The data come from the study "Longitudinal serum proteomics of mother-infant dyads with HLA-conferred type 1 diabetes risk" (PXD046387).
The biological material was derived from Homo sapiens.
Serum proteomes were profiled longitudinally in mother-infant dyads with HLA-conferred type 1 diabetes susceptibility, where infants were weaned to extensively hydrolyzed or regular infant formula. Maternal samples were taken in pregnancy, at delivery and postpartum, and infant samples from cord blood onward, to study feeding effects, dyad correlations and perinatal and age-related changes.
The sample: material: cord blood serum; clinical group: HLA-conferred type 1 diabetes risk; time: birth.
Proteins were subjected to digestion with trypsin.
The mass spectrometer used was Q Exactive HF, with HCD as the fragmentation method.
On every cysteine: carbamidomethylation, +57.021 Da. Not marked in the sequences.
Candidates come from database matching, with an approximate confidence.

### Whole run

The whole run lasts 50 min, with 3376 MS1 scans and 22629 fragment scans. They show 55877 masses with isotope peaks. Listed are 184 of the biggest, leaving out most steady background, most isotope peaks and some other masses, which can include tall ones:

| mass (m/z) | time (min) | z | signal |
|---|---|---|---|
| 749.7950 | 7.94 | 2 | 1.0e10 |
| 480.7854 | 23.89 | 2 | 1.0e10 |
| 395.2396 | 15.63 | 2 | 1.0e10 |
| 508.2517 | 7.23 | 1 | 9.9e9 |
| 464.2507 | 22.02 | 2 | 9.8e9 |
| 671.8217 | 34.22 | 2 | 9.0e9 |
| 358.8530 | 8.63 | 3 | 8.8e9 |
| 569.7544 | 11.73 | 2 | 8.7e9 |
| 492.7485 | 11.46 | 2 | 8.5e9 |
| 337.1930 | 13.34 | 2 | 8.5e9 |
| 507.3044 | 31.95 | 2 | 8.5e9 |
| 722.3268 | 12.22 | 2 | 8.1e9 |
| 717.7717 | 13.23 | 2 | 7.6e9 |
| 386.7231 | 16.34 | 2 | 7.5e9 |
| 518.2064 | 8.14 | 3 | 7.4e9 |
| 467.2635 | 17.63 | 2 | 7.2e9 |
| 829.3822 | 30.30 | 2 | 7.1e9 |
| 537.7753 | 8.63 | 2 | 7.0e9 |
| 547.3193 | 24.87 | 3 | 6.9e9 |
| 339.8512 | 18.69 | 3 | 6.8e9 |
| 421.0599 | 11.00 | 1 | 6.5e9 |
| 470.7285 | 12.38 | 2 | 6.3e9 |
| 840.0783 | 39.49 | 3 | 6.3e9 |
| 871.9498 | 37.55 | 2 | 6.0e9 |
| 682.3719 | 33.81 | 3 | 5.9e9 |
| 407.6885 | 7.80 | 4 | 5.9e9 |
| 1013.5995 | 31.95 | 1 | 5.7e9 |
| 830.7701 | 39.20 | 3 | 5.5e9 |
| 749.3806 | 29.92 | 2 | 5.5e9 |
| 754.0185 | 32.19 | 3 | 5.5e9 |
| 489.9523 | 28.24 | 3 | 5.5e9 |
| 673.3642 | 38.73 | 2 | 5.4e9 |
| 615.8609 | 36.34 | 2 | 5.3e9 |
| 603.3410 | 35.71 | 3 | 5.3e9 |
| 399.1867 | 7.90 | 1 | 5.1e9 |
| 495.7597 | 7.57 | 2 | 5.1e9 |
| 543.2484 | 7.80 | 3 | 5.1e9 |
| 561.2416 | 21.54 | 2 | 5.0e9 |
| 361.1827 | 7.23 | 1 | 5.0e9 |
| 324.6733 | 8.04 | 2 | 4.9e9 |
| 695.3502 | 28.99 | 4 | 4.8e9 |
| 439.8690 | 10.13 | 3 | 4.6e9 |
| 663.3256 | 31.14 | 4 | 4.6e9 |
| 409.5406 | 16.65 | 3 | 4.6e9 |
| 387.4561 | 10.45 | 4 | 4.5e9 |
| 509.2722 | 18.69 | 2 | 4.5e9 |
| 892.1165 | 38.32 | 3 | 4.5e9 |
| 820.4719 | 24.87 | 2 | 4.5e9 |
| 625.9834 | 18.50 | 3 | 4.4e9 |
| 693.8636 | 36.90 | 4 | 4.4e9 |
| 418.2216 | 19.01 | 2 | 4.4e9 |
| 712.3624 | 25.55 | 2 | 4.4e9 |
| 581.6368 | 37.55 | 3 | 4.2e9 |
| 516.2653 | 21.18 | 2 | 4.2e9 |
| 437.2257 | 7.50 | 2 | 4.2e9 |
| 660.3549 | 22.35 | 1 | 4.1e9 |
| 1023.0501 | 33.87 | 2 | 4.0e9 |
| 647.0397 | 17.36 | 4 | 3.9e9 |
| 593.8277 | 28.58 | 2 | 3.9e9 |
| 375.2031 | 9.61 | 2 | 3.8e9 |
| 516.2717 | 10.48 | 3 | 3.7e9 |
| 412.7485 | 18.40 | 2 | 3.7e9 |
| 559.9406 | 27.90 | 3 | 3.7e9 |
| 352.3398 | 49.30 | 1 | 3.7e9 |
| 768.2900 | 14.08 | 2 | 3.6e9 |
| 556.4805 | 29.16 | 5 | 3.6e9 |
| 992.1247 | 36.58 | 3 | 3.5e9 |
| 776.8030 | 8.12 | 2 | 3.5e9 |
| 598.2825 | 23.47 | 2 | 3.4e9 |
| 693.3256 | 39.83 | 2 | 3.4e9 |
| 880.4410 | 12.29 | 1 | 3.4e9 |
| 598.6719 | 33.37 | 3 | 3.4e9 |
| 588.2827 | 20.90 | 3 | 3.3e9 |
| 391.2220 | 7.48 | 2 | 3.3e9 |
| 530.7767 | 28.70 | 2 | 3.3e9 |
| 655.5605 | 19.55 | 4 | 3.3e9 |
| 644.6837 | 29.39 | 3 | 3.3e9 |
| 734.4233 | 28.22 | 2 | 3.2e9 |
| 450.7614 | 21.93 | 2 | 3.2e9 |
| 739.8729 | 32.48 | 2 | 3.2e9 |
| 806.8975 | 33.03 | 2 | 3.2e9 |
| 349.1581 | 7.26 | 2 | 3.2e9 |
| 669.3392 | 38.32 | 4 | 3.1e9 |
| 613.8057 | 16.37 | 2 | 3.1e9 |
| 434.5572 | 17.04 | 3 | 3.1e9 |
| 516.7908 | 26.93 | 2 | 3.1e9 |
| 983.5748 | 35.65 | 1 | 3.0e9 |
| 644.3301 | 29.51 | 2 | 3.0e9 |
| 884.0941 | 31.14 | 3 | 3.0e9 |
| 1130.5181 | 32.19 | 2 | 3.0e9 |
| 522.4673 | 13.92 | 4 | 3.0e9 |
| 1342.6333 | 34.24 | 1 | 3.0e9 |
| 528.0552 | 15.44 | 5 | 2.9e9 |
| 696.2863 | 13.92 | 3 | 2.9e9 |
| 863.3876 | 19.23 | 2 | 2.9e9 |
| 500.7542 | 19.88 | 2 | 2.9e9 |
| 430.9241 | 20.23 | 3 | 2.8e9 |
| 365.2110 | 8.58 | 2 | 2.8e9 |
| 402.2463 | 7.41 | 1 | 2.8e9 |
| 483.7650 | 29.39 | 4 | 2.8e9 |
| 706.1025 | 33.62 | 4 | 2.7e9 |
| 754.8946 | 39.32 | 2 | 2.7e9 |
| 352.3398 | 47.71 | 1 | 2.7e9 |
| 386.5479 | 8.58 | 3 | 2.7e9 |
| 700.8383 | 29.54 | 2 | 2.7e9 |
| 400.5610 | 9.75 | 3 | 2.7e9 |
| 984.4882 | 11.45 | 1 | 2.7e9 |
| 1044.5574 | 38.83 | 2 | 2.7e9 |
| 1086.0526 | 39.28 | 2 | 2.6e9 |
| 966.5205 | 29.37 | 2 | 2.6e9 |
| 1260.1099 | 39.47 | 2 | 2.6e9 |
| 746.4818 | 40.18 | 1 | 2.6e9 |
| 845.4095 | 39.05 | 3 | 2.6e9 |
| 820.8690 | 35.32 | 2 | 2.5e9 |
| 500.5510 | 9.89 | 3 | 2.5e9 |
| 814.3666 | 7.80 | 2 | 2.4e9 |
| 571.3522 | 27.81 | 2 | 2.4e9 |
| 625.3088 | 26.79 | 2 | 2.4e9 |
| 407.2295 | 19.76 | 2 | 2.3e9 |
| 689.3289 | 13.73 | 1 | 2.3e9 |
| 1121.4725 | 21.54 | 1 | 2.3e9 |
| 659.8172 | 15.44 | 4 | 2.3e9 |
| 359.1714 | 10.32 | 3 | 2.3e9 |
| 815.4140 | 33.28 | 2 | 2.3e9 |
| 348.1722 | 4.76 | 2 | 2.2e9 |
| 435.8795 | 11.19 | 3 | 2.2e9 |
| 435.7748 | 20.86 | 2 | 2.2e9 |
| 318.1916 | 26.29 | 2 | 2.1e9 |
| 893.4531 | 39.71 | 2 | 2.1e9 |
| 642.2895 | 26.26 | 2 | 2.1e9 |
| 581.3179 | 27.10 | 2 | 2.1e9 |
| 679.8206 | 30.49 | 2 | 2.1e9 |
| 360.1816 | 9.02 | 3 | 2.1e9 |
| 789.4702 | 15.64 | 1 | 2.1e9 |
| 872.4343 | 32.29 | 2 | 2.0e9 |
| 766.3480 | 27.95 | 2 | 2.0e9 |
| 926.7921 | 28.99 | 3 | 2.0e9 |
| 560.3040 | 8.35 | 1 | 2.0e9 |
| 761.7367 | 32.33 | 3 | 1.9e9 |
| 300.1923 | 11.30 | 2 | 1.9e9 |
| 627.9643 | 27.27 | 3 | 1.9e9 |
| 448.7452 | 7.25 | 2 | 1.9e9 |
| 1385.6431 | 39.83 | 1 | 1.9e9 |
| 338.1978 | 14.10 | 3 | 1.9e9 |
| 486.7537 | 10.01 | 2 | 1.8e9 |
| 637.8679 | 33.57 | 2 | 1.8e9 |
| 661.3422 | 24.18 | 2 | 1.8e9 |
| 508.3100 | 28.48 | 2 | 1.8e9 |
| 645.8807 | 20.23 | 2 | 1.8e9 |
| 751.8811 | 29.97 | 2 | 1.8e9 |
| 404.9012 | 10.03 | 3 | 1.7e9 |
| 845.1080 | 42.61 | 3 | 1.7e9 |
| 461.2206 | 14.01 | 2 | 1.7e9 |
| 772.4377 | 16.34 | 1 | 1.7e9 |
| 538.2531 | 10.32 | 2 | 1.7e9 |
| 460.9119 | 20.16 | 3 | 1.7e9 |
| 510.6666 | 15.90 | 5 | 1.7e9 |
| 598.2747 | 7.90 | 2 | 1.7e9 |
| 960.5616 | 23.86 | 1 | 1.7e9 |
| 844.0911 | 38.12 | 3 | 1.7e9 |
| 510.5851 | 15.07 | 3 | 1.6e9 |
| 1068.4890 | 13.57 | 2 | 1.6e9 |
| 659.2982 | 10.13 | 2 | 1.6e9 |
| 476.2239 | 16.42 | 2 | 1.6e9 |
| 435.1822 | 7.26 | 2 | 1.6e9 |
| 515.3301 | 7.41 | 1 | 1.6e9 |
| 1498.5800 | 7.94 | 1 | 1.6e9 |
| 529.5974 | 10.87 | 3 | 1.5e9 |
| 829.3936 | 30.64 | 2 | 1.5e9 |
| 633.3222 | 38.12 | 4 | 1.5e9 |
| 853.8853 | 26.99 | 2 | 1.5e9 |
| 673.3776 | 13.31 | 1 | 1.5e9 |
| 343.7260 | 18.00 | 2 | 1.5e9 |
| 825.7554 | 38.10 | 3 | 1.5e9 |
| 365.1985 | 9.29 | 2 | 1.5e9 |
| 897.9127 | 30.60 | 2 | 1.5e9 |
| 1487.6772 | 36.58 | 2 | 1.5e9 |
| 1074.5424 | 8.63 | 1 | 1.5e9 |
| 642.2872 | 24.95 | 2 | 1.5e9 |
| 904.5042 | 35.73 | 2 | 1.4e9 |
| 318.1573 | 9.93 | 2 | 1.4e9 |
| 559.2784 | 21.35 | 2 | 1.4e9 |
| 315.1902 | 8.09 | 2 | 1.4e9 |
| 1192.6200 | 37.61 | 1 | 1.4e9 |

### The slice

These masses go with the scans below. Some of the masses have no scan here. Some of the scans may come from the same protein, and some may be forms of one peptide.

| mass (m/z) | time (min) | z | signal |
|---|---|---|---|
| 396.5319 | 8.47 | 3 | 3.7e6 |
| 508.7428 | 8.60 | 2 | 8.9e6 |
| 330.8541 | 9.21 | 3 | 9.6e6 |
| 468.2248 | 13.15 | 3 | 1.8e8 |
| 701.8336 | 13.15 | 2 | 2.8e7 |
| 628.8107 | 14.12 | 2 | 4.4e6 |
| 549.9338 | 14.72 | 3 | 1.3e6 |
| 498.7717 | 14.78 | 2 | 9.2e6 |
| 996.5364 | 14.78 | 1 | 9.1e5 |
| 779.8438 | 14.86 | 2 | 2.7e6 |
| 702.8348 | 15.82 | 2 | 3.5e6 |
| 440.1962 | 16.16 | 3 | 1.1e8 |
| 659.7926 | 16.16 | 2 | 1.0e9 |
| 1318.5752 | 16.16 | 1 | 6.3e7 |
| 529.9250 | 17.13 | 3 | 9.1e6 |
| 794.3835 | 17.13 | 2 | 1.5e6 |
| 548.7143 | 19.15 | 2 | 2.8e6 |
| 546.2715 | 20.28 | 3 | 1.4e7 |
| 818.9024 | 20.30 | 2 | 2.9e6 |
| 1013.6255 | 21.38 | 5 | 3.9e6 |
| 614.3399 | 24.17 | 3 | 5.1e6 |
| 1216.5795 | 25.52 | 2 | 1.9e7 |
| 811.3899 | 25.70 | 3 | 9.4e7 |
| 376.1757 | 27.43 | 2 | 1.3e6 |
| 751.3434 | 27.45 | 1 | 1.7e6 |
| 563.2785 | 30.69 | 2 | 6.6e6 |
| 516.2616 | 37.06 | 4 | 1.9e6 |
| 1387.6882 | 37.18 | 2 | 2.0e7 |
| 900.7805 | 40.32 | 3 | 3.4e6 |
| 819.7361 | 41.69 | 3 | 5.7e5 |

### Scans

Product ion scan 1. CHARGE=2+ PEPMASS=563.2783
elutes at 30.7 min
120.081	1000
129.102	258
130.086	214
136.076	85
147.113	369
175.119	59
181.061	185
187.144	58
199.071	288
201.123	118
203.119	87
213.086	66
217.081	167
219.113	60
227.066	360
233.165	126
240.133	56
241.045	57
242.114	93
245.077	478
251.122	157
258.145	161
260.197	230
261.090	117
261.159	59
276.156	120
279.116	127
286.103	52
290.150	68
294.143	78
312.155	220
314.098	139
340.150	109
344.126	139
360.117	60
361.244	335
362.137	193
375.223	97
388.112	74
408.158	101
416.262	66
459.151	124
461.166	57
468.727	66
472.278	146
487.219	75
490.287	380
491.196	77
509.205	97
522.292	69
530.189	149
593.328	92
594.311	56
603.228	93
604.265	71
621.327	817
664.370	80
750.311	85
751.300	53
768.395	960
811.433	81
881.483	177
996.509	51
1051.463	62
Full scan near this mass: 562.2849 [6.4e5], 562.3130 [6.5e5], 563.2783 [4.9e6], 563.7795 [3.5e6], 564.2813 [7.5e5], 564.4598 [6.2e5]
Likeliest peptide: EDIFMETLK
ID confidence: confident, 99%
Other candidates: nothing close
From: Zinc-alpha-2-glycoprotein (AZGP1, P25311)
Assignments:
* 147.11 = y1
* 260.20 = y2
* 361.24 = y3
* 490.29 = y4
* 621.33 = y5
* 768.40 = y6
* 881.48 = y7
* 996.51 = y8
* 245.08 = b2
* 129.10 = y1-H2O
* 130.09 = y1-NH3
* 472.28 = y4-H2O
* 227.07 = b2-H2O
* 340.15 = b3-H2O
* 487.22 = b4-H2O
* 217.08 = a2
* 233.17 = int. IF-CO
* 251.12 = int. FM-CO
* 261.09 = int. ME
* 261.16 = int. IF
* 279.12 = int. FM
* 344.13 = int. MET-H2O
* 362.14 = int. MET
* 408.16 = int. FME
* 509.21 = int. FMET
* 120.08 = Imm-F

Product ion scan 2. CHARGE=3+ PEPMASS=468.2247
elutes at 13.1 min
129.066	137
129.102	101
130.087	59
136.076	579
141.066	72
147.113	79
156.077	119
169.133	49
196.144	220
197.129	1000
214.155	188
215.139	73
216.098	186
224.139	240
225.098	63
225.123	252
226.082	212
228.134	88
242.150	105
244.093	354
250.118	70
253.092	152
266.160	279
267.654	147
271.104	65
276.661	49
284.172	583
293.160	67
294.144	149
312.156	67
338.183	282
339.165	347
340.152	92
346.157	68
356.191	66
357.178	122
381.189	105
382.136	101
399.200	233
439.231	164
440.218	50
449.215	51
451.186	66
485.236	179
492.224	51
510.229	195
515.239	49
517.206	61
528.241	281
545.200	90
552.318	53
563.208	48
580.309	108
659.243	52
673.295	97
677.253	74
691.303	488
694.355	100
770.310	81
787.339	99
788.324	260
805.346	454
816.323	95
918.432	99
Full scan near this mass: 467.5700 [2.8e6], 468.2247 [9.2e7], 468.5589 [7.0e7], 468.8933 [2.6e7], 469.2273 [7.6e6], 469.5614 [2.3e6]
Likeliest peptide: QLNEINYEDHK
ID confidence: confident, 99%
Other candidates: nothing close
From: Complement factor B (CFB, P00751)
Assignments:
* 147.11 = y1
* 284.17 = y2
* 399.20 = y3
* 528.24 = y4
* 691.30 = y5
* 346.16 = y5 2+
* 805.35 = y6
* 918.43 = y7
* 242.15 = b2
* 356.19 = b3
* 485.24 = b4
* 129.10 = y1-H2O
* 130.09 = y1-NH3
* 266.16 = y2-H2O
* 381.19 = y3-H2O
* 510.23 = y4-H2O
* 673.30 = y5-H2O
* 787.34 = y6-H2O
* 788.32 = y6-NH3
* 515.24 = y8-H2O 2+
* 224.14 = b2-H2O
* 225.12 = b2-NH3
* 338.18 = b3-H2O
* 339.17 = b3-NH3
* 580.31 = b5-H2O
* 694.36 = b6-H2O
* 214.16 = a2
* 216.10 = int. NE-CO
* 225.10 = int. DH-CO
* 226.08 = int. NE-H2O
* 228.13 = int. LN
* 244.09 = int. NE
* 253.09 = int. DH
* 357.18 = int. LNE
* 382.14 = int. EDH
* 545.20 = int. YEDH
* 136.08 = Imm-Y

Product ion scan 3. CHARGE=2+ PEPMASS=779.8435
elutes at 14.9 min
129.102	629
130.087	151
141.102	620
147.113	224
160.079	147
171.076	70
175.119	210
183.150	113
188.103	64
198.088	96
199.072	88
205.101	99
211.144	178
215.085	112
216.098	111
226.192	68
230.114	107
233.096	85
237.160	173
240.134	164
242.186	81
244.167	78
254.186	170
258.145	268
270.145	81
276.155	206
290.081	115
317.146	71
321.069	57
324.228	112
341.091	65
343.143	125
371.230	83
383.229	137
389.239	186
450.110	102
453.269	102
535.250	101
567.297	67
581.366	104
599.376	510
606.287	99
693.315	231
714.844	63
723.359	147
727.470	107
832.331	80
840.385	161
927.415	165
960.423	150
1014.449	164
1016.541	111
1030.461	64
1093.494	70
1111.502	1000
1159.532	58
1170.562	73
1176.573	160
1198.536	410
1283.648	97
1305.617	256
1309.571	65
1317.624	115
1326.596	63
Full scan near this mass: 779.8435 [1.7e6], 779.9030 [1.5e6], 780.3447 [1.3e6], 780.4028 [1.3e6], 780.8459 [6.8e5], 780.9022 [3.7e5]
Likeliest peptide: MTQSPSSFSASTGDR
ID confidence: confident, 99%
Other candidates: nothing close
From: Immunoglobulin kappa variable 1-8 (IGKV1-8, A0A0C4DH67)
Assignments:
* 175.12 = y1
* 535.25 = y5
* 606.29 = y6
* 693.32 = y7
* 840.39 = y8
* 927.42 = y9
* 1014.45 = y10
* 1111.50 = y11
* 1198.54 = y12
* 1326.60 = y13
* 233.10 = b2
* 1093.49 = y11-H2O
* 1309.57 = y13-NH3
* 215.09 = b2-H2O
* 343.14 = b3-H2O
* 205.10 = a2
* 317.15 = int. TQS

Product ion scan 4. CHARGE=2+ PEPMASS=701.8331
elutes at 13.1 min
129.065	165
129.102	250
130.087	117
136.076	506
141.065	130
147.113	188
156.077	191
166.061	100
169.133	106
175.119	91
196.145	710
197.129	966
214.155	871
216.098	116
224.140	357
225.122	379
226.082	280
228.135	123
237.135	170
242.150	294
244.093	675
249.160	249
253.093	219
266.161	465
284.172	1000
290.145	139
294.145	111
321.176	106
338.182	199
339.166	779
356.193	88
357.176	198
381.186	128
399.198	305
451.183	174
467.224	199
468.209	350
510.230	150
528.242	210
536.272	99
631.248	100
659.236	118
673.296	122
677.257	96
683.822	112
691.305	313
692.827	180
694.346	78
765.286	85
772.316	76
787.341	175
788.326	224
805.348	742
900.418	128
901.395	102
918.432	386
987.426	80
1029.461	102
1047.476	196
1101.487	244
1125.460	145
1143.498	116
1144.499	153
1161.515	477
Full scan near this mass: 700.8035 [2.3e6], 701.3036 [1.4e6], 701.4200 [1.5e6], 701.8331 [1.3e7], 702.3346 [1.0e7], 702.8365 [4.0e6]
Same neutral mass as scan 2, at another charge and at about the same time. Recurring here: that scan's b3, y1, y2, y3, y4, y5, y6 and y7.
Likeliest peptide: QLNEINYEDHK
ID confidence: confident, 99%
Other candidates: nothing close
From: Complement factor B (CFB, P00751)
Assignments:
* 147.11 = y1
* 284.17 = y2
* 399.20 = y3
* 528.24 = y4
* 691.31 = y5
* 805.35 = y6
* 918.43 = y7
* 1047.48 = y8
* 1161.52 = y9
* 242.15 = b2
* 356.19 = b3
* 129.10 = y1-H2O
* 130.09 = y1-NH3
* 266.16 = y2-H2O
* 381.19 = y3-H2O
* 510.23 = y4-H2O
* 673.30 = y5-H2O
* 787.34 = y6-H2O
* 788.33 = y6-NH3
* 900.42 = y7-H2O
* 1029.46 = y8-H2O
* 1143.50 = y9-H2O
* 1144.50 = y9-NH3
* 224.14 = b2-H2O
* 225.12 = b2-NH3
* 338.18 = b3-H2O
* 339.17 = b3-NH3
* 467.22 = b4-H2O
* 468.21 = b4-NH3
* 694.35 = b6-H2O
* 1101.49 = b9-H2O
* 214.16 = a2
* 692.83 = precursor-H2O 2+
* 216.10 = int. NE-CO
* 226.08 = int. NE-H2O
* 228.14 = int. LN
* 244.09 = int. NE
* 253.09 = int. DH
* 357.18 = int. LNE
* 136.08 = Imm-Y

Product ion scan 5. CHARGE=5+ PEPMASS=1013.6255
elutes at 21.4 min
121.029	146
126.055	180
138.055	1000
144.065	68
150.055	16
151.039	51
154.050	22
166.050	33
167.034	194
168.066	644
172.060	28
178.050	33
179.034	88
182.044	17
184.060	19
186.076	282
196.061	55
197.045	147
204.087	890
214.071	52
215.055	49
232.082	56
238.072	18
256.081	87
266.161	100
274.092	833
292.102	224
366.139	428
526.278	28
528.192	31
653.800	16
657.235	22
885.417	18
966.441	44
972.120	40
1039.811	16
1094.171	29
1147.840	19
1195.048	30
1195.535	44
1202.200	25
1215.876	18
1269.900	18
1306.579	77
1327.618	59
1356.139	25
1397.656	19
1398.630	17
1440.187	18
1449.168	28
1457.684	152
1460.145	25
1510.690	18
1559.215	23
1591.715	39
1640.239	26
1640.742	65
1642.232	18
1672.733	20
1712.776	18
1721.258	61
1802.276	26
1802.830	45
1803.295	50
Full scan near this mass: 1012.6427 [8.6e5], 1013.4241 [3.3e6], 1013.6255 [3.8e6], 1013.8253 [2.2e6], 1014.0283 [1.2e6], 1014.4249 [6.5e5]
Likeliest peptide: no confident match

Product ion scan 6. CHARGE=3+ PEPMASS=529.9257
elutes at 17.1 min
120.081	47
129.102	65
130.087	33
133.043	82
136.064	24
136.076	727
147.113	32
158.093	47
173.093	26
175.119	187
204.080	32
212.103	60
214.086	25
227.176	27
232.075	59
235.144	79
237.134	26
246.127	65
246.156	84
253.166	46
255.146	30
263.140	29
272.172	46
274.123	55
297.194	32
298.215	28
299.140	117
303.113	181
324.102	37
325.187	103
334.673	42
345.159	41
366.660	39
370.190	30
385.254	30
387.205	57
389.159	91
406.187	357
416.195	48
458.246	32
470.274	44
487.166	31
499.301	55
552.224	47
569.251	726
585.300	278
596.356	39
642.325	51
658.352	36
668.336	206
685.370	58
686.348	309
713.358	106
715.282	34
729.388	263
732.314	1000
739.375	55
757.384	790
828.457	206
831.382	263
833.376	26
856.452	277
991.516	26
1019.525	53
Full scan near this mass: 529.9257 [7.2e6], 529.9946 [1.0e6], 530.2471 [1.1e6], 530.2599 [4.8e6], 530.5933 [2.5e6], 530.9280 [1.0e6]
Likeliest peptide: LRAEDTAVYYCAR
ID confidence: confident, 99%
Other candidates: nothing close
From: Immunoglobulin alpha-2 heavy chain (P0DOX2) (or a close relative)
Assignments:
* 175.12 = y1
* 246.16 = y2
* 406.19 = y3
* 569.25 = y4
* 732.31 = y5
* 366.66 = y5 2+
* 831.38 = y6
* 416.20 = y6 2+
* 470.27 = b4
* 585.30 = b5
* 686.35 = b6
* 757.38 = b7
* 856.45 = b8
* 1019.53 = b9
* 158.09 = y1-NH3
* 389.16 = y3-NH3
* 552.22 = y4-NH3
* 715.28 = y5-NH3
* 253.17 = b2-NH3
* 668.34 = b6-H2O
* 334.67 = b6-H2O 2+
* 739.38 = b7-H2O
* 370.19 = b7-H2O 2+
* 658.35 = a6
* 729.39 = a7
* 828.46 = a8
* 991.52 = a9
* 173.09 = int. TA
* 204.08 = int. CA-CO
* 232.08 = int. CA
* 235.14 = int. VY-CO
* 263.14 = int. VY
* 324.10 = int. YC
* 487.17 = int. YYC
* 133.04 = Imm-C(cam)
* 136.08 = Imm-Y

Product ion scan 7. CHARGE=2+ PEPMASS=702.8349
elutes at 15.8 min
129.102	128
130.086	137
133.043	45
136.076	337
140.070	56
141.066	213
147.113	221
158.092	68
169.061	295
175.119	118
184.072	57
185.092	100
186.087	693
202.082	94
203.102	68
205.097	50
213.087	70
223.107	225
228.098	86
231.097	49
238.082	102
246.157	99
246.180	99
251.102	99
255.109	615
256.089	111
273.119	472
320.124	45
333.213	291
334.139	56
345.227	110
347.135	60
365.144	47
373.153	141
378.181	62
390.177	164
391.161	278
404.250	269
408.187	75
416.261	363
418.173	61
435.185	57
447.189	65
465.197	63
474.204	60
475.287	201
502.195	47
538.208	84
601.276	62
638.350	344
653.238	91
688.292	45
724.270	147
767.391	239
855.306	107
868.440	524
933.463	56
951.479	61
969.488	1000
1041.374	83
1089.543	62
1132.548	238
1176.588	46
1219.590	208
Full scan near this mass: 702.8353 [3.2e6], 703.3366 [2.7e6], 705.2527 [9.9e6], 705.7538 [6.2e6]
Likeliest peptide: ANSYTTEYAASVK
ID confidence: confident, 99%
Other candidates: nothing close
From: Immunoglobulin heavy variable 3-72 (IGHV3-72, A0A0B4J1Y9)
Assignments:
* 147.11 = y1
* 246.18 = y2
* 333.21 = y3
* 404.25 = y4
* 475.29 = y5
* 638.35 = y6
* 767.39 = y7
* 868.44 = y8
* 969.49 = y9
* 1132.55 = y10
* 1219.59 = y11
* 186.09 = b2
* 273.12 = b3
* 129.10 = y1-H2O
* 130.09 = y1-NH3
* 951.48 = y9-H2O
* 169.06 = b2-NH3
* 255.11 = b3-H2O
* 256.09 = b3-NH3
* 418.17 = b4-H2O
* 158.09 = a2
* 184.07 = int. NS-H2O
* 185.09 = int. TT-H2O
* 202.08 = int. NS
* 203.10 = int. TT
* 213.09 = int. TE-H2O
* 223.11 = int. SY-CO
* 231.10 = int. TE
* 251.10 = int. SY
* 347.14 = int. NSY-H2O
* 365.14 = int. NSY
* 435.19 = int. EYAA
* 465.20 = int. TEYA
* 136.08 = Imm-Y

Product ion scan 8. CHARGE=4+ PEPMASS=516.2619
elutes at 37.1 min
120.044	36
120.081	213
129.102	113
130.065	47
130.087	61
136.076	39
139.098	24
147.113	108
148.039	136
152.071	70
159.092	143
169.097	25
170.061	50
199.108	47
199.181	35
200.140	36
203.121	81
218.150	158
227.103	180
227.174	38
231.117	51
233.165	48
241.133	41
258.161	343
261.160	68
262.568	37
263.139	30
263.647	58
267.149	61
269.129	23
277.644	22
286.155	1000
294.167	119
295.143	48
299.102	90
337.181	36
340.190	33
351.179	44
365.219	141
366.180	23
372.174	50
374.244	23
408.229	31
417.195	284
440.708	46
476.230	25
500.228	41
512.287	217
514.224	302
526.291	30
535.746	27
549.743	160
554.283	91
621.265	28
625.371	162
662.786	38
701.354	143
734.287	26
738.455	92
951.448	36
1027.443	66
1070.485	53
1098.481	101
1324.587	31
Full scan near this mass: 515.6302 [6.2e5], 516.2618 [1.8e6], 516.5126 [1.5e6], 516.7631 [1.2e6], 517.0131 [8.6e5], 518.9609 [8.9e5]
Likeliest peptide: unassigned

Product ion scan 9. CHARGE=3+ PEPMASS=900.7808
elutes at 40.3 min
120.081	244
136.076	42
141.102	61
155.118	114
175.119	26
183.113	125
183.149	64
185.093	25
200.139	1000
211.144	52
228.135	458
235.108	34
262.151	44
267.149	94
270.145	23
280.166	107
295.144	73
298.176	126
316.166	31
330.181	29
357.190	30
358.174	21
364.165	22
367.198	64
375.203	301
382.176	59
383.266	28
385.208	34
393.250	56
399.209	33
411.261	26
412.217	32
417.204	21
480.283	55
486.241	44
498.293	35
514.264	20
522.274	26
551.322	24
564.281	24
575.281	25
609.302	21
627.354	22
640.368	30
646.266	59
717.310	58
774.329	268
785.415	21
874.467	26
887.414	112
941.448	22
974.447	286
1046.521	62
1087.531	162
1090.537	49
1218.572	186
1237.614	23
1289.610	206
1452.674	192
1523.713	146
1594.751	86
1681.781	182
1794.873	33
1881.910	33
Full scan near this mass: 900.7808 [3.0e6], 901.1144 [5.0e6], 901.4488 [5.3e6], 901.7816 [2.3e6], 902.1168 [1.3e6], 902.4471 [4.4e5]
Likeliest peptide: NIFFSPLSISAAYAMLSLGACSHSR
ID confidence: confident, 99%
Other candidates: nothing close
From: Kallistatin (SERPINA4, P29622)
Assignments:
* 175.12 = y1
* 262.15 = y2
* 399.21 = y3
* 486.24 = y4
* 646.27 = y5
* 717.31 = y6
* 774.33 = y7
* 887.41 = y8
* 974.45 = y9
* 1087.53 = y10
* 1218.57 = y11
* 1289.61 = y12
* 1452.67 = y13
* 1523.71 = y14
* 1594.75 = y15
* 1681.78 = y16
* 1794.87 = y17
* 1881.91 = y18
* 941.45 = y18 2+
* 1046.52 = y20 2+
* 228.14 = b2
* 375.20 = b3
* 522.27 = b4
* 609.30 = b5
* 235.11 = y4-NH3 2+
* 357.19 = b3-H2O
* 358.17 = b3-NH3
* 200.14 = a2
* 183.15 = int. PL-CO
* 185.09 = int. SP
* 211.14 = int. PL
* 267.15 = int. FF-CO
* 280.17 = int. SPL-H2O
* 295.14 = int. FF
* 298.18 = int. SPL
* 364.17 = int. FFS-H2O
* 382.18 = int. FFS
* 385.21 = int. SPLS
* 411.26 = int. PLSI
* 498.29 = int. PLSIS
* 120.08 = Imm-F
* 136.08 = Imm-Y

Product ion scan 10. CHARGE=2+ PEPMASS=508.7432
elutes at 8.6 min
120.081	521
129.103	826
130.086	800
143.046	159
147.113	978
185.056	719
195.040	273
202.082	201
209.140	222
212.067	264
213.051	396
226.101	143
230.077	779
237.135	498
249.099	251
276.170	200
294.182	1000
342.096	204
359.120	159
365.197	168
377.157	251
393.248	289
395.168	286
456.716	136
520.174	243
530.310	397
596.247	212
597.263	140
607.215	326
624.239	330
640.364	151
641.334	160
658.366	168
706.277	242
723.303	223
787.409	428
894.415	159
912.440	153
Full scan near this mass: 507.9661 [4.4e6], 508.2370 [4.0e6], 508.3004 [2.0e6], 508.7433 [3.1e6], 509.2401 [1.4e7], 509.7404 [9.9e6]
Likeliest peptide: DNEQHVFK
ID confidence: confident, 99%
Other candidates: nothing close
From: Complement factor B (CFB, P00751)
Assignments:
* 147.11 = y1
* 294.18 = y2
* 393.25 = y3
* 530.31 = y4
* 658.37 = y5
* 787.41 = y6
* 230.08 = b2
* 359.12 = b3
* 624.24 = b5
* 723.30 = b6
* 129.10 = y1-H2O
* 130.09 = y1-NH3
* 276.17 = y2-H2O
* 641.33 = y5-NH3
* 212.07 = b2-H2O
* 213.05 = b2-NH3
* 342.10 = b3-NH3
* 607.22 = b5-NH3
* 706.28 = b6-NH3
* 202.08 = a2
* 209.14 = int. HV-CO
* 237.14 = int. HV
* 377.16 = int. EQH-H2O
* 395.17 = int. EQH
* 120.08 = Imm-F

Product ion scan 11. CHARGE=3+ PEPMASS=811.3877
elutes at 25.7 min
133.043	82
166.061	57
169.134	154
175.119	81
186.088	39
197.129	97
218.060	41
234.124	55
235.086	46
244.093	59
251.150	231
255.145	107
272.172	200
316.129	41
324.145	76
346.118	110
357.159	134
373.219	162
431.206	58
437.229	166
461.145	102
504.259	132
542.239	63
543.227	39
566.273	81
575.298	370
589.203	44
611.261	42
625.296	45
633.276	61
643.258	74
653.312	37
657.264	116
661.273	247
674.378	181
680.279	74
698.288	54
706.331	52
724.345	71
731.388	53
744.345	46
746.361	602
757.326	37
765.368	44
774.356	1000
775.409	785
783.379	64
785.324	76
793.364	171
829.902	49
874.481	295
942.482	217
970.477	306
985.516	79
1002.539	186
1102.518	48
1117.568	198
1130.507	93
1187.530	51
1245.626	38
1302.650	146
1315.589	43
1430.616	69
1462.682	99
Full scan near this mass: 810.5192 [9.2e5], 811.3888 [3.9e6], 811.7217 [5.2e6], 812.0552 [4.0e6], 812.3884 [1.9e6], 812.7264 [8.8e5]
Likeliest peptide: RQECSIPVCGQDQVTVAMTPR
ID confidence: confident, 99%
Other candidates: nothing close
From: Prothrombin (F2, P00734)
Assignments:
* 175.12 = y1
* 272.17 = y2
* 373.22 = y3
* 504.26 = y4
* 575.30 = y5
* 775.41 = y7
* 874.48 = y8
* 1002.54 = y9
* 1117.57 = y10
* 1245.63 = y11
* 1302.65 = y12
* 1462.68 = y13
* 829.90 = y15 2+
* 661.27 = b5
* 774.36 = b6
* 970.48 = b8
* 1130.51 = b9
* 1187.53 = b10
* 1315.59 = b11
* 1430.62 = b12
* 255.15 = y2-NH3
* 985.52 = y9-NH3
* 643.26 = b5-H2O
* 757.33 = b6-NH3
* 633.28 = a5
* 746.36 = a6
* 942.48 = a8
* 1102.52 = a9
* 169.13 = int. PV-CO
* 186.09 = int. GQ
* 197.13 = int. PV
* 218.06 = int. CG
* 244.09 = int. QD
* 346.12 = int. CGQ
* 357.16 = int. PVC
* 461.15 = int. CGQD
* 542.24 = int. PVCGQ
* 657.26 = int. PVCGQD
* 133.04 = Imm-C(cam)

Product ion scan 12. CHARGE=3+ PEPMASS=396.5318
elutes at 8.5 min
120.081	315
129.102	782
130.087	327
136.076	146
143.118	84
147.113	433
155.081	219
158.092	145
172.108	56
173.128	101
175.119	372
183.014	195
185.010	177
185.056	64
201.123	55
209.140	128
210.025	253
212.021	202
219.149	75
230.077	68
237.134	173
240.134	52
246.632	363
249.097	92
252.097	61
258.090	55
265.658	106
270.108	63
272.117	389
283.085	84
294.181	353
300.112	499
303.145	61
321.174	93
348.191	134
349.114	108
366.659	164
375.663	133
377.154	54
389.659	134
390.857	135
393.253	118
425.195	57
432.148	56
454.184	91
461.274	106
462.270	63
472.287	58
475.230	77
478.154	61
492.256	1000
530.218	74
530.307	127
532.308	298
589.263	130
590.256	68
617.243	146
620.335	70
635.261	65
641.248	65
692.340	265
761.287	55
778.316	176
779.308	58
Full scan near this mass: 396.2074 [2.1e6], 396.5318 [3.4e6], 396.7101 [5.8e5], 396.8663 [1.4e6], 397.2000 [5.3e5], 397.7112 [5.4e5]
Relative to scan 10, the neutral mass is about 171.10 Da heavier. The peaks in common include scan 10's y1, y2, y3 and y4. Moved by the same mass: scan 10's b3 to 530.22 (b4 here).
Likeliest peptide: [Carbamyl]-KDNEQHVFK
ID confidence: likely, 80%
Other candidates: K[Carbamyl]DNEQHVFK [unlikely, 5%]
From: Complement factor B (CFB, P00751)
Assignments for the leading candidate:
* 147.11 = y1
* 294.18 = y2
* 393.25 = y3
* 530.31 = y4
* 265.66 = y4 2+
* 172.11 = b1
* 530.22 = b4
* 129.10 = y1-H2O
* 130.09 = y1-NH3
* 321.17 = y5-NH3 2+
* 270.11 = b2-NH3
* 641.25 = b5-NH3
* 778.32 = b6-NH3
* 389.66 = b6-NH3 2+
* 390.86 = precursor-NH3 3+
* 120.08 = Imm-F

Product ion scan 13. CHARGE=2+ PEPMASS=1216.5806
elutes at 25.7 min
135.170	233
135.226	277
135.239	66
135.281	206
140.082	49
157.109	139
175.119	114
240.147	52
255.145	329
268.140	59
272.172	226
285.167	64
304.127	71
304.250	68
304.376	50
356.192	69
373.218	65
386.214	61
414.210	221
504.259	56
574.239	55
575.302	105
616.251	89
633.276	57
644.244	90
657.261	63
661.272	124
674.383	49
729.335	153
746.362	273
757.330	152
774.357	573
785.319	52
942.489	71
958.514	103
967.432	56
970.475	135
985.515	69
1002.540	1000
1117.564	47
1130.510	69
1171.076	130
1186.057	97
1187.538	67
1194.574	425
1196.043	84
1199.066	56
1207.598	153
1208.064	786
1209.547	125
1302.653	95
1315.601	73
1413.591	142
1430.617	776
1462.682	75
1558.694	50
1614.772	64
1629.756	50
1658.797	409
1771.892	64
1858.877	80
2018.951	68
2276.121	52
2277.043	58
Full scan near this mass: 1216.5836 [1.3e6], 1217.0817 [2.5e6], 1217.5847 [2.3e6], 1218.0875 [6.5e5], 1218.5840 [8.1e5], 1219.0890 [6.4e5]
Same neutral mass as scan 11, at another charge and at about the same time. The peaks in common include scan 11's y2, y3, y4, y5, y9, y10, y12 and y13.
Likeliest peptide: RQECSIPVCGQDQVTVAMTPR
ID confidence: confident, 99%
Other candidates: nothing close
From: Prothrombin (F2, P00734)
Assignments:
* 175.12 = y1
* 272.17 = y2
* 373.22 = y3
* 504.26 = y4
* 575.30 = y5
* 1002.54 = y9
* 1117.56 = y10
* 1302.65 = y12
* 1462.68 = y13
* 1658.80 = y15
* 1771.89 = y16
* 2018.95 = y18
* 285.17 = b2
* 414.21 = b3
* 574.24 = b4
* 661.27 = b5
* 774.36 = b6
* 970.48 = b8
* 1130.51 = b9
* 1187.54 = b10
* 1315.60 = b11
* 1430.62 = b12
* 1558.69 = b13
* 157.11 = y1-H2O
* 255.15 = y2-NH3
* 356.19 = y3-NH3
* 985.52 = y9-NH3
* 268.14 = b2-NH3
* 644.24 = b5-NH3
* 757.33 = b6-NH3
* 1413.59 = b12-NH3
* 386.21 = a3
* 633.28 = a5
* 746.36 = a6
* 942.49 = a8
* 1208.06 = precursor-NH3 2+

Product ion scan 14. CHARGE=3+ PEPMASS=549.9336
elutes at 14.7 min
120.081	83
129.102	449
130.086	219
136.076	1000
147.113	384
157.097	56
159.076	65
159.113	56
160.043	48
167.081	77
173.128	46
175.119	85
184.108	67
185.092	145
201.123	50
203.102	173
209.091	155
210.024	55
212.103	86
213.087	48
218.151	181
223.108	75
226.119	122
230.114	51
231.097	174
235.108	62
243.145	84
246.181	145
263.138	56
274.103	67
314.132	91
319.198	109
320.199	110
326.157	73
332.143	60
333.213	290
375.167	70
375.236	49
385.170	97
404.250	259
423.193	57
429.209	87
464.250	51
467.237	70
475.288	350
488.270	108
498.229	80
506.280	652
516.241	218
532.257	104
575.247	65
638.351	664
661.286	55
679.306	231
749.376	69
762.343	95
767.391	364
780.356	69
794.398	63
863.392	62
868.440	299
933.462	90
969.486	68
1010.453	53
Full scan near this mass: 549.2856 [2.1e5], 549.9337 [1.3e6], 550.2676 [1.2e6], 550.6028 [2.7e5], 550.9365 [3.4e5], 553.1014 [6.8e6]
Against scan 7, this peptide measures about 243.12 Da heavier. Recurring here: that scan's y2, y3, y4, y5, y6, y7, y8 and y9. Shifted by that mass: that scan's b2 to 429.21 (b4 here), b3 to 516.24 (b5 here).
Likeliest peptide: NKAN[Deamidated]SYTTEYAASVK
ID confidence: probable, 95%
Other candidates: nothing close
From: Immunoglobulin heavy variable 3-72 (IGHV3-72, A0A0B4J1Y9)
Assignments:
* 147.11 = y1
* 246.18 = y2
* 333.21 = y3
* 404.25 = y4
* 475.29 = y5
* 638.35 = y6
* 767.39 = y7
* 868.44 = y8
* 969.49 = y9
* 243.15 = b2
* 429.21 = b4
* 516.24 = b5
* 679.31 = b6
* 780.36 = b7
* 129.10 = y1-H2O
* 130.09 = y1-NH3
* 749.38 = y7-H2O
* 226.12 = b2-NH3
* 498.23 = b5-H2O
* 762.34 = b7-H2O
* 863.39 = b8-H2O
* 159.08 = int. AS
* 185.09 = int. TT-H2O
* 203.10 = int. TT
* 212.10 = int. AAS-H2O
* 213.09 = int. TE-H2O
* 230.11 = int. AAS
* 231.10 = int. TE
* 235.11 = int. YA
* 274.10 = int. AN[Deamidated]S
* 314.13 = int. TTE-H2O
* 332.14 = int. TTE
* 136.08 = Imm-Y

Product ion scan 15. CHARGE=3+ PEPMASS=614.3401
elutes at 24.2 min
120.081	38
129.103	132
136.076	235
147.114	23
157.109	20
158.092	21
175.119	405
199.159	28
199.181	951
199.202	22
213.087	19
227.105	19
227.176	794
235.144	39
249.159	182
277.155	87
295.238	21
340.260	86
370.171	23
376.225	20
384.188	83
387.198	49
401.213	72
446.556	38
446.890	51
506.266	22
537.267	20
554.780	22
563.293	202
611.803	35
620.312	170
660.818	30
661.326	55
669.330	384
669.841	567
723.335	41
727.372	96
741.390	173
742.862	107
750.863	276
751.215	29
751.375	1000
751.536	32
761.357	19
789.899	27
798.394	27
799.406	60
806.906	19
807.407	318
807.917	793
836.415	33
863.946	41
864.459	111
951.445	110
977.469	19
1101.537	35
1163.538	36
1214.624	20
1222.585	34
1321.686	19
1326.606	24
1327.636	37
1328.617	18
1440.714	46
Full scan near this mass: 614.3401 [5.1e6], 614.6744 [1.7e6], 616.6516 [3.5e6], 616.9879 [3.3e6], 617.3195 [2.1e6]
Likeliest peptide: ILLRQCWNSKPRNR
ID confidence: unlikely, 15%
Other candidates: ILLVAKREVEN[Deamidated]SEDPK [unlikely, 10%]
Assignments for the leading candidate:
* 175.12 = y1
* 751.38 = y11 2+
* 807.92 = y12 2+
* 864.46 = y13 2+
* 227.18 = b2
* 340.26 = b3
* 157.11 = y1-H2O
* 158.09 = y1-NH3
* 1327.64 = y10-H2O
* 1328.62 = y10-NH3
* 742.86 = y11-NH3 2+
* 799.41 = y12-NH3 2+
* 199.18 = a2

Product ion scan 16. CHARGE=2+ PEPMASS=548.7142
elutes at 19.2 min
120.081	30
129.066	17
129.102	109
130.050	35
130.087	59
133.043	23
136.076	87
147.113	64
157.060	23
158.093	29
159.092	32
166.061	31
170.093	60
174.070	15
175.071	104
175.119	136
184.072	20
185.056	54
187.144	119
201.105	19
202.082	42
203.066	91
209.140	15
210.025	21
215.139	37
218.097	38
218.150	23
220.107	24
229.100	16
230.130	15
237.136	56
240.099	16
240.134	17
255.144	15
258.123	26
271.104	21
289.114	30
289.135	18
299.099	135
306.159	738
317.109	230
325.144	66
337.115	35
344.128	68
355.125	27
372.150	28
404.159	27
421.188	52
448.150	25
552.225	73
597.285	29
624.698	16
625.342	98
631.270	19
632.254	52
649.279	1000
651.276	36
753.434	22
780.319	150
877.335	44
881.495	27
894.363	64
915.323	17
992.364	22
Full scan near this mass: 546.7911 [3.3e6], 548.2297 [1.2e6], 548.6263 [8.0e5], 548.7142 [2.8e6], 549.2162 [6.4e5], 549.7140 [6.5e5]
Likeliest peptide: DSNMPMDMR
ID confidence: confident, 99%
Other candidates: nothing close
From: Coagulation factor V (F5, P12259)
Assignments:
* 175.12 = y1
* 306.16 = y2
* 421.19 = y3
* 552.23 = y4
* 649.28 = y5
* 325.14 = y5 2+
* 780.32 = y6
* 894.36 = y7
* 203.07 = b2
* 317.11 = b3
* 448.15 = b4
* 158.09 = y1-NH3
* 289.14 = y2-NH3
* 404.16 = y3-NH3
* 631.27 = y5-H2O
* 632.25 = y5-NH3
* 877.34 = y7-NH3
* 185.06 = b2-H2O
* 299.10 = b3-H2O
* 175.07 = a2
* 289.11 = a3
* 184.07 = int. SN-H2O
* 201.11 = int. MP-CO
* 202.08 = int. SN
* 229.10 = int. MP
* 344.13 = int. PMD

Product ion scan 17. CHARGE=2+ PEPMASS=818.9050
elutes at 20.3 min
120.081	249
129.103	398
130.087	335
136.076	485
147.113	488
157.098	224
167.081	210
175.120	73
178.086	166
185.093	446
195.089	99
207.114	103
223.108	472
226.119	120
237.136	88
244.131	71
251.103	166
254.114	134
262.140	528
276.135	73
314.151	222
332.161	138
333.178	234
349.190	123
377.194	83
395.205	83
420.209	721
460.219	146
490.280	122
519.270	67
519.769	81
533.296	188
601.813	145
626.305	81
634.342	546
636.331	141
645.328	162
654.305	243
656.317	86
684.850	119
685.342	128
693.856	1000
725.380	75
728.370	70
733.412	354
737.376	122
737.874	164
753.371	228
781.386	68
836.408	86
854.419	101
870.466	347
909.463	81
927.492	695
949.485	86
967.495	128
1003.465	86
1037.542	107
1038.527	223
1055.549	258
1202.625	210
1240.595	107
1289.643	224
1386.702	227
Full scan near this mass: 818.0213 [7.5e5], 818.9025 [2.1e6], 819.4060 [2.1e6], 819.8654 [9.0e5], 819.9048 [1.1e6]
Likeliest peptide: YSPSFQGHVTISADK
ID confidence: confident, 99%
Other candidates: nothing close
From: Immunoglobulin heavy variable 5-10-1 (IGHV5-10-1, A0A0J9YXX1)
Assignments:
* 147.11 = y1
* 262.14 = y2
* 333.18 = y3
* 420.21 = y4
* 533.30 = y5
* 634.34 = y6
* 733.41 = y7
* 870.47 = y8
* 927.49 = y9
* 1055.55 = y10
* 1202.63 = y11
* 601.81 = y11 2+
* 1289.64 = y12
* 645.33 = y12 2+
* 1386.70 = y13
* 693.86 = y13 2+
* 737.38 = y14 2+
* 251.10 = b2
* 1003.47 = b9
* 129.10 = y1-H2O
* 130.09 = y1-NH3
* 244.13 = y2-H2O
* 1037.54 = y10-H2O
* 1038.53 = y10-NH3
* 519.27 = y10-H2O 2+
* 519.77 = y10-NH3 2+
* 684.85 = y13-H2O 2+
* 685.34 = y13-NH3 2+
* 728.37 = y14-H2O 2+
* 223.11 = a2
* 157.10 = int. SP-CO
* 167.08 = int. SP-H2O
* 185.09 = int. SP
* 195.09 = int. GH
* 237.14 = int. HV
* 276.14 = int. FQ
* 314.15 = int. PSF-H2O
* 332.16 = int. PSF
* 395.21 = int. GHVT
* 460.22 = int. PSFQ
* 654.31 = int. PSFQGH
* 120.08 = Imm-F
* 136.08 = Imm-Y
* 737.87 = y14 2+ 13C

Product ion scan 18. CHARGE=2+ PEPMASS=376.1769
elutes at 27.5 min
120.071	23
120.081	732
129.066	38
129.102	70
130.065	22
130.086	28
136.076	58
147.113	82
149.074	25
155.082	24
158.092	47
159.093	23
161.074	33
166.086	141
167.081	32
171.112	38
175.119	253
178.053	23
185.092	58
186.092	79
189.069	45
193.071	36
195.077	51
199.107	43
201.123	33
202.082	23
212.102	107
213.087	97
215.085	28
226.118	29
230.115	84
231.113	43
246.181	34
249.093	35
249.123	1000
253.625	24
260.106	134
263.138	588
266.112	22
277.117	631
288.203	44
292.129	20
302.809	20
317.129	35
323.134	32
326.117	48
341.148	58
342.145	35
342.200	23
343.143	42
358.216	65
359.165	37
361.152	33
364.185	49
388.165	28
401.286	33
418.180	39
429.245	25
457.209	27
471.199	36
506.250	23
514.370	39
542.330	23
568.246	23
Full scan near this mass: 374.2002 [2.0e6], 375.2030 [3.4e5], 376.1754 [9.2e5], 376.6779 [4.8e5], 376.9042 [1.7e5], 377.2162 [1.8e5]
Likeliest peptide: AGMQTPF
ID confidence: probable, 95%
Other candidates: nothing close
From: Coagulation factor V (F5, P12259)
Assignments:
* 166.09 = y1
* 263.14 = y2
* 364.19 = y3
* 129.07 = b2
* 260.11 = b3
* 388.17 = b4
* 471.20 = b5-H2O
* 317.13 = int. GMQ
* 343.14 = int. MQT-H2O
* 361.15 = int. MQT
* 120.08 = Imm-F

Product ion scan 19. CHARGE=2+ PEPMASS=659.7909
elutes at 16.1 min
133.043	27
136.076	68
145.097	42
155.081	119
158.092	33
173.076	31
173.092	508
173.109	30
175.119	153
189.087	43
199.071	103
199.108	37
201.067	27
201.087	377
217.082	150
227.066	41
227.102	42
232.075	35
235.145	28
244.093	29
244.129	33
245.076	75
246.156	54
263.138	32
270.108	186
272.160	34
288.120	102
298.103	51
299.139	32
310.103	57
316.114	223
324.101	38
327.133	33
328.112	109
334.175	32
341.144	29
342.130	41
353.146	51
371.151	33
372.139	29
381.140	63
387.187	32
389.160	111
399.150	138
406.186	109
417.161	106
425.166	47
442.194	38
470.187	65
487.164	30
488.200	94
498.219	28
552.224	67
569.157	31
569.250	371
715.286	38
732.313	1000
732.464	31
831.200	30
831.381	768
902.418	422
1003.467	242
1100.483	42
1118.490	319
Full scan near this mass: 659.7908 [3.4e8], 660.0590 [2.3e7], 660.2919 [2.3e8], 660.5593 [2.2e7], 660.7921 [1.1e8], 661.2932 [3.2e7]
Compared with scan 6, this peptide measures about 269.19 Da lighter. Recurring here: that scan's y1, y2, y3, y4, y5 and y6. Shifted by that mass: scan 6's b4 to 201.09 (b2 here), b5 to 316.11 (b3 here), b6 to 417.16 (b4 here), b7 to 488.20 (b5 here).
Likeliest peptide: AEDTAVYYCAR
ID confidence: confident, 99%
Other candidates: nothing close
From: Immunoglobulin alpha-2 heavy chain (P0DOX2) (or a close relative)
Assignments:
* 175.12 = y1
* 246.16 = y2
* 406.19 = y3
* 569.25 = y4
* 732.31 = y5
* 831.38 = y6
* 902.42 = y7
* 1003.47 = y8
* 1118.49 = y9
* 201.09 = b2
* 316.11 = b3
* 417.16 = b4
* 488.20 = b5
* 158.09 = y1-NH3
* 389.16 = y3-NH3
* 552.22 = y4-NH3
* 715.29 = y5-NH3
* 1100.48 = y9-H2O
* 298.10 = b3-H2O
* 399.15 = b4-H2O
* 470.19 = b5-H2O
* 173.09 = a2
* 288.12 = a3
* 189.09 = int. DT-CO
* 199.07 = int. DT-H2O
* 217.08 = int. DT
* 227.07 = int. ED-H2O
* 232.08 = int. CA
* 235.15 = int. VY-CO
* 245.08 = int. ED
* 263.14 = int. VY
* 272.16 = int. TAV
* 299.14 = int. YY-CO
* 324.10 = int. YC
* 327.13 = int. YY
* 334.18 = int. AVY
* 387.19 = int. DTAV
* 487.16 = int. YYC
* 133.04 = Imm-C(cam)
* 136.08 = Imm-Y

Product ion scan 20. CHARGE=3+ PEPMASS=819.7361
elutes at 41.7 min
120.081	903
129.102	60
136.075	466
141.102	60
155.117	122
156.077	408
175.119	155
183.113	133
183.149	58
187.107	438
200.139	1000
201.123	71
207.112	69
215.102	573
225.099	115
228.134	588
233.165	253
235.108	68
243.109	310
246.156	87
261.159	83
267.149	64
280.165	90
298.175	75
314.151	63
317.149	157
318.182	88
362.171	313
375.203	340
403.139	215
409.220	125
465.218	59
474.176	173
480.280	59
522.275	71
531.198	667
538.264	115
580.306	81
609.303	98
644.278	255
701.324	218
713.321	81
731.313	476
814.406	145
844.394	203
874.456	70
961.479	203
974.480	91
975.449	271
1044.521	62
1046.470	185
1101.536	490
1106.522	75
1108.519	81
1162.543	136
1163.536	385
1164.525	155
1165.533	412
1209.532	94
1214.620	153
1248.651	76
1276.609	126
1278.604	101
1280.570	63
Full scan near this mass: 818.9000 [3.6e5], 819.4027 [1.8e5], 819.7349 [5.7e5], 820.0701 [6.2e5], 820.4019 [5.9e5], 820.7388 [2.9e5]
Compared with scan 9, the neutral mass is about 243.13 Da lighter. The peaks in common include that scan's b2, b3, b4 and b5. Shifted by that mass: that scan's y3 to 156.08 (y1 here), y4 to 243.11 (y2 here), y5 to 403.14 (y3 here), y6 to 474.18 (y4 here), y7 to 531.20 (y5 here).
Likeliest peptide: NIFFSPLSISAAYAMLSLGACSH
ID confidence: confident, 99%
Other candidates: nothing close
From: Kallistatin (SERPINA4, P29622)
Assignments:
* 156.08 = y1
* 243.11 = y2
* 403.14 = y3
* 474.18 = y4
* 531.20 = y5
* 644.28 = y6
* 731.31 = y7
* 844.39 = y8
* 975.45 = y9
* 1046.47 = y10
* 1209.53 = y11
* 1280.57 = y12
* 228.13 = b2
* 375.20 = b3
* 522.28 = b4
* 609.30 = b5
* 1248.65 = b12
* 225.10 = y2-H2O
* 1106.52 = y21-H2O 2+
* 200.14 = a2
* 183.11 = int. LS-H2O
* 201.12 = int. LS
* 207.11 = int. FS-CO
* 233.17 = int. IF-CO
* 235.11 = int. FS
* 261.16 = int. IF
* 280.17 = int. SPL-H2O
* 298.18 = int. SPL
* 120.08 = Imm-F
* 136.08 = Imm-Y

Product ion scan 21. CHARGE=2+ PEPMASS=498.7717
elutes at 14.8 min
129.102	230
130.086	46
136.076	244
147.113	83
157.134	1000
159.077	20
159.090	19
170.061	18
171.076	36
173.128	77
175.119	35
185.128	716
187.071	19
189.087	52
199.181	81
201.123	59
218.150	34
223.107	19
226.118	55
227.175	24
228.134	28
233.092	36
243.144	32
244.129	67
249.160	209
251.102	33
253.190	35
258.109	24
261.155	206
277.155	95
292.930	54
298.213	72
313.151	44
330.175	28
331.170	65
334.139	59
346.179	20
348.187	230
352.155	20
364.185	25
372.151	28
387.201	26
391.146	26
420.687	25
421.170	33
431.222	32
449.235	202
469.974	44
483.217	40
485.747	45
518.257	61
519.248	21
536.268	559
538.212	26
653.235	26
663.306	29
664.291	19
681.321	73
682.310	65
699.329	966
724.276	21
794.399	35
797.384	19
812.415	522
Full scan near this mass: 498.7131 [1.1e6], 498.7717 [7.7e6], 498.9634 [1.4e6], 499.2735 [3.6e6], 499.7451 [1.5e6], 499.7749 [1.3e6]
Likeliest peptide: ALIYSTSNK
ID confidence: confident, 99%
Other candidates: nothing close
From: Immunoglobulin lambda variable 7-43 (IGLV7-43, P04211)
Assignments:
* 147.11 = y1
* 261.16 = y2
* 348.19 = y3
* 449.24 = y4
* 536.27 = y5
* 699.33 = y6
* 812.42 = y7
* 185.13 = b2
* 298.21 = b3
* 129.10 = y1-H2O
* 130.09 = y1-NH3
* 243.14 = y2-H2O
* 244.13 = y2-NH3
* 330.18 = y3-H2O
* 431.22 = y4-H2O
* 518.26 = y5-H2O
* 681.32 = y6-H2O
* 682.31 = y6-NH3
* 794.40 = y7-H2O
* 157.13 = a2
* 171.08 = int. ST-H2O
* 189.09 = int. ST
* 199.18 = int. LI-CO
* 223.11 = int. YS-CO
* 227.18 = int. LI
* 233.09 = int. YS-H2O
* 249.16 = int. IY-CO
* 251.10 = int. YS
* 277.16 = int. IY
* 346.18 = int. IYS-H2O
* 364.19 = int. IYS
* 136.08 = Imm-Y

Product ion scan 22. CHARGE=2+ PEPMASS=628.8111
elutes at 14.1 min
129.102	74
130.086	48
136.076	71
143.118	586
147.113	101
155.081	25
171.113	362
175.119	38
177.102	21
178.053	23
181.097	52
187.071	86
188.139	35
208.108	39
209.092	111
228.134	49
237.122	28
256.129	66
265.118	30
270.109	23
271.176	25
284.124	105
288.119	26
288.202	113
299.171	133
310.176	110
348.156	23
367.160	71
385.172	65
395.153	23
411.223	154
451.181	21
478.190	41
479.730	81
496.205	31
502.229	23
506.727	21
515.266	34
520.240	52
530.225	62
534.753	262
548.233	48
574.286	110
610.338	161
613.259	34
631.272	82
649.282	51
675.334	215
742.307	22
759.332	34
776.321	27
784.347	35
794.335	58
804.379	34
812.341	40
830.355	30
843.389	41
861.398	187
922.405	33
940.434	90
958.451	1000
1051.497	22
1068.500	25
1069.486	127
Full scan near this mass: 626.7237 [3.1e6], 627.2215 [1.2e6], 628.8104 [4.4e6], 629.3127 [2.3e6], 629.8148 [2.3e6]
Likeliest peptide: AVQPGETYTYK
ID confidence: confident, 99%
Other candidates: nothing close
From: Coagulation factor V (F5, P12259)
Assignments:
* 147.11 = y1
* 310.18 = y2
* 411.22 = y3
* 574.29 = y4
* 675.33 = y5
* 804.38 = y6
* 861.40 = y7
* 958.45 = y8
* 479.73 = y8 2+
* 171.11 = b2
* 299.17 = b3
* 129.10 = y1-H2O
* 130.09 = y1-NH3
* 843.39 = y7-H2O
* 940.43 = y8-H2O
* 1068.50 = y9-H2O
* 1069.49 = y9-NH3
* 534.75 = y9-H2O 2+
* 143.12 = a2
* 271.18 = a3
* 155.08 = int. PG
* 187.07 = int. GE
* 228.13 = int. VQ
* 237.12 = int. TY-CO
* 265.12 = int. TY
* 270.11 = int. GET-H2O
* 284.12 = int. PGE
* 288.12 = int. GET
* 385.17 = int. PGET
* 451.18 = int. GETY
* 548.23 = int. PGETY
* 649.28 = int. PGETYT
* 136.08 = Imm-Y

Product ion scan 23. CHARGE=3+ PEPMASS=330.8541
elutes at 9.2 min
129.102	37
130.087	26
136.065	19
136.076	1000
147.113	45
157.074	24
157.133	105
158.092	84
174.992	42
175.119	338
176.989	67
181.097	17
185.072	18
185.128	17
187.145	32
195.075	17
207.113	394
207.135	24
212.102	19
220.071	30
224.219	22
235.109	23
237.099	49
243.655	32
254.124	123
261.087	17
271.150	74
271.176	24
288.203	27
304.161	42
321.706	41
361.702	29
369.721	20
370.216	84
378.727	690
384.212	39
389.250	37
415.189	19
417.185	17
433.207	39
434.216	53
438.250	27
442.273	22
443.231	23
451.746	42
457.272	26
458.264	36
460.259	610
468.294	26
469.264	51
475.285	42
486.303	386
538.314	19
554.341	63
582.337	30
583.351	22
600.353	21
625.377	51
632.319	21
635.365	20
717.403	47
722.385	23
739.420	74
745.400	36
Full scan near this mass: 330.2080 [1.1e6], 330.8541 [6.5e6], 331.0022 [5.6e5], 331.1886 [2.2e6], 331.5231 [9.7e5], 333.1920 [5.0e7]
Likeliest peptide: AYNRPTLR
ID confidence: confident, 99%
Other candidates: nothing close
From: Coagulation factor V (F5, P12259)
Assignments:
* 175.12 = y1
* 288.20 = y2
* 389.25 = y3
* 486.30 = y4
* 243.66 = y4 2+
* 321.71 = y5 2+
* 378.73 = y6 2+
* 460.26 = y7 2+
* 235.11 = b2
* 158.09 = y1-NH3
* 271.18 = y2-NH3
* 468.29 = y4-H2O
* 625.38 = y5-NH3
* 739.42 = y6-NH3
* 369.72 = y6-H2O 2+
* 370.22 = y6-NH3 2+
* 451.75 = y7-NH3 2+
* 207.11 = a2
* 271.15 = int. NR
* 434.22 = int. YNR
* 136.08 = Imm-Y

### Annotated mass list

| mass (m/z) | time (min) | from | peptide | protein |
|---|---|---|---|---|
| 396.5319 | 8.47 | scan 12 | [Carbamyl]-KDNEQHVFK (site uncertain) | CFB |
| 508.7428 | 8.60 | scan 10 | DNEQHVFK | CFB |
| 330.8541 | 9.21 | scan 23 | AYNRPTLR | F5 |
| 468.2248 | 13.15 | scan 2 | QLNEINYEDHK | CFB |
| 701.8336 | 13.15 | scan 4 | QLNEINYEDHK | CFB |
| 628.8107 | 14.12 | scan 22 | AVQPGETYTYK | F5 |
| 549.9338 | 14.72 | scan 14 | NKAN[Deamidated]SYTTEYAASVK | IGHV3-72 |
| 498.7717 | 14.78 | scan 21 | ALIYSTSNK | IGLV7-43 |
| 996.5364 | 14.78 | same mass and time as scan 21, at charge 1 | ALIYSTSNK | IGLV7-43 |
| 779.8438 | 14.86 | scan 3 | MTQSPSSFSASTGDR | IGKV1-8 |
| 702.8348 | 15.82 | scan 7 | ANSYTTEYAASVK | IGHV3-72 |
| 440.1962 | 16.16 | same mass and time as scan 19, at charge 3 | AEDTAVYYCAR | Immunoglobulin alpha-2 heavy chain (P0DOX2) (or a close relative) |
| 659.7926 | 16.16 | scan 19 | AEDTAVYYCAR | Immunoglobulin alpha-2 heavy chain (P0DOX2) (or a close relative) |
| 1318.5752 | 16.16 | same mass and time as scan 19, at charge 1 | AEDTAVYYCAR | Immunoglobulin alpha-2 heavy chain (P0DOX2) (or a close relative) |
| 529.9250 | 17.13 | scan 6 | LRAEDTAVYYCAR | Immunoglobulin alpha-2 heavy chain (P0DOX2) (or a close relative) |
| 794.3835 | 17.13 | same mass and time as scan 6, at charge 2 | LRAEDTAVYYCAR | Immunoglobulin alpha-2 heavy chain (P0DOX2) (or a close relative) |
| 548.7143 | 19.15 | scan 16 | DSNMPMDMR | F5 |
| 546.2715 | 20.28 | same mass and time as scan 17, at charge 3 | YSPSFQGHVTISADK | IGHV5-10-1 |
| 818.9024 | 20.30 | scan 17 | YSPSFQGHVTISADK | IGHV5-10-1 |
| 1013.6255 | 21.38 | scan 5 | no label | - |
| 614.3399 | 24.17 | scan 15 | ILLRQCWNSKPRNR (only a guess) | - |
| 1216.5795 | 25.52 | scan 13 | RQECSIPVCGQDQVTVAMTPR | F2 |
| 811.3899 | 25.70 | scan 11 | RQECSIPVCGQDQVTVAMTPR | F2 |
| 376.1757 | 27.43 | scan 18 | AGMQTPF | F5 |
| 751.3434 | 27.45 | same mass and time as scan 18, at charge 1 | AGMQTPF | F5 |
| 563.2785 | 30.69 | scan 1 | EDIFMETLK | AZGP1 |
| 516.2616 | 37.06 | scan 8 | no label | - |
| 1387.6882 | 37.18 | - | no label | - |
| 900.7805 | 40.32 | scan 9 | NIFFSPLSISAAYAMLSLGACSHSR | SERPINA4 |
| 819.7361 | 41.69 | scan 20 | NIFFSPLSISAAYAMLSLGACSH | SERPINA4 |

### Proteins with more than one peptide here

- Scans 2, 4, 10 and 12: 3 peptides of Complement factor B (CFB, P00751). These scans cover residues 338-348 and 446-454 of its 764 residues.
- Scans 6 and 19: 2 peptides of Immunoglobulin alpha-2 heavy chain (P0DOX2). These scans cover residues 85-97 of its 455 residues. Each could also come from a close relative.
- Scans 7 and 14: 2 peptides of Immunoglobulin heavy variable 3-72 (IGHV3-72, A0A0B4J1Y9). These scans cover residues 72-86 of its 119 residues.
- Scans 9 and 20: 2 peptides of Kallistatin (SERPINA4, P29622). These scans cover residues 74-98 of its 427 residues.
- Scans 16, 18, 22 and 23: 4 peptides of Coagulation factor V (F5, P12259). These scans cover residues 474-484, 1759-1767, 1894-1900 and 2048-2055 of its 2224 residues.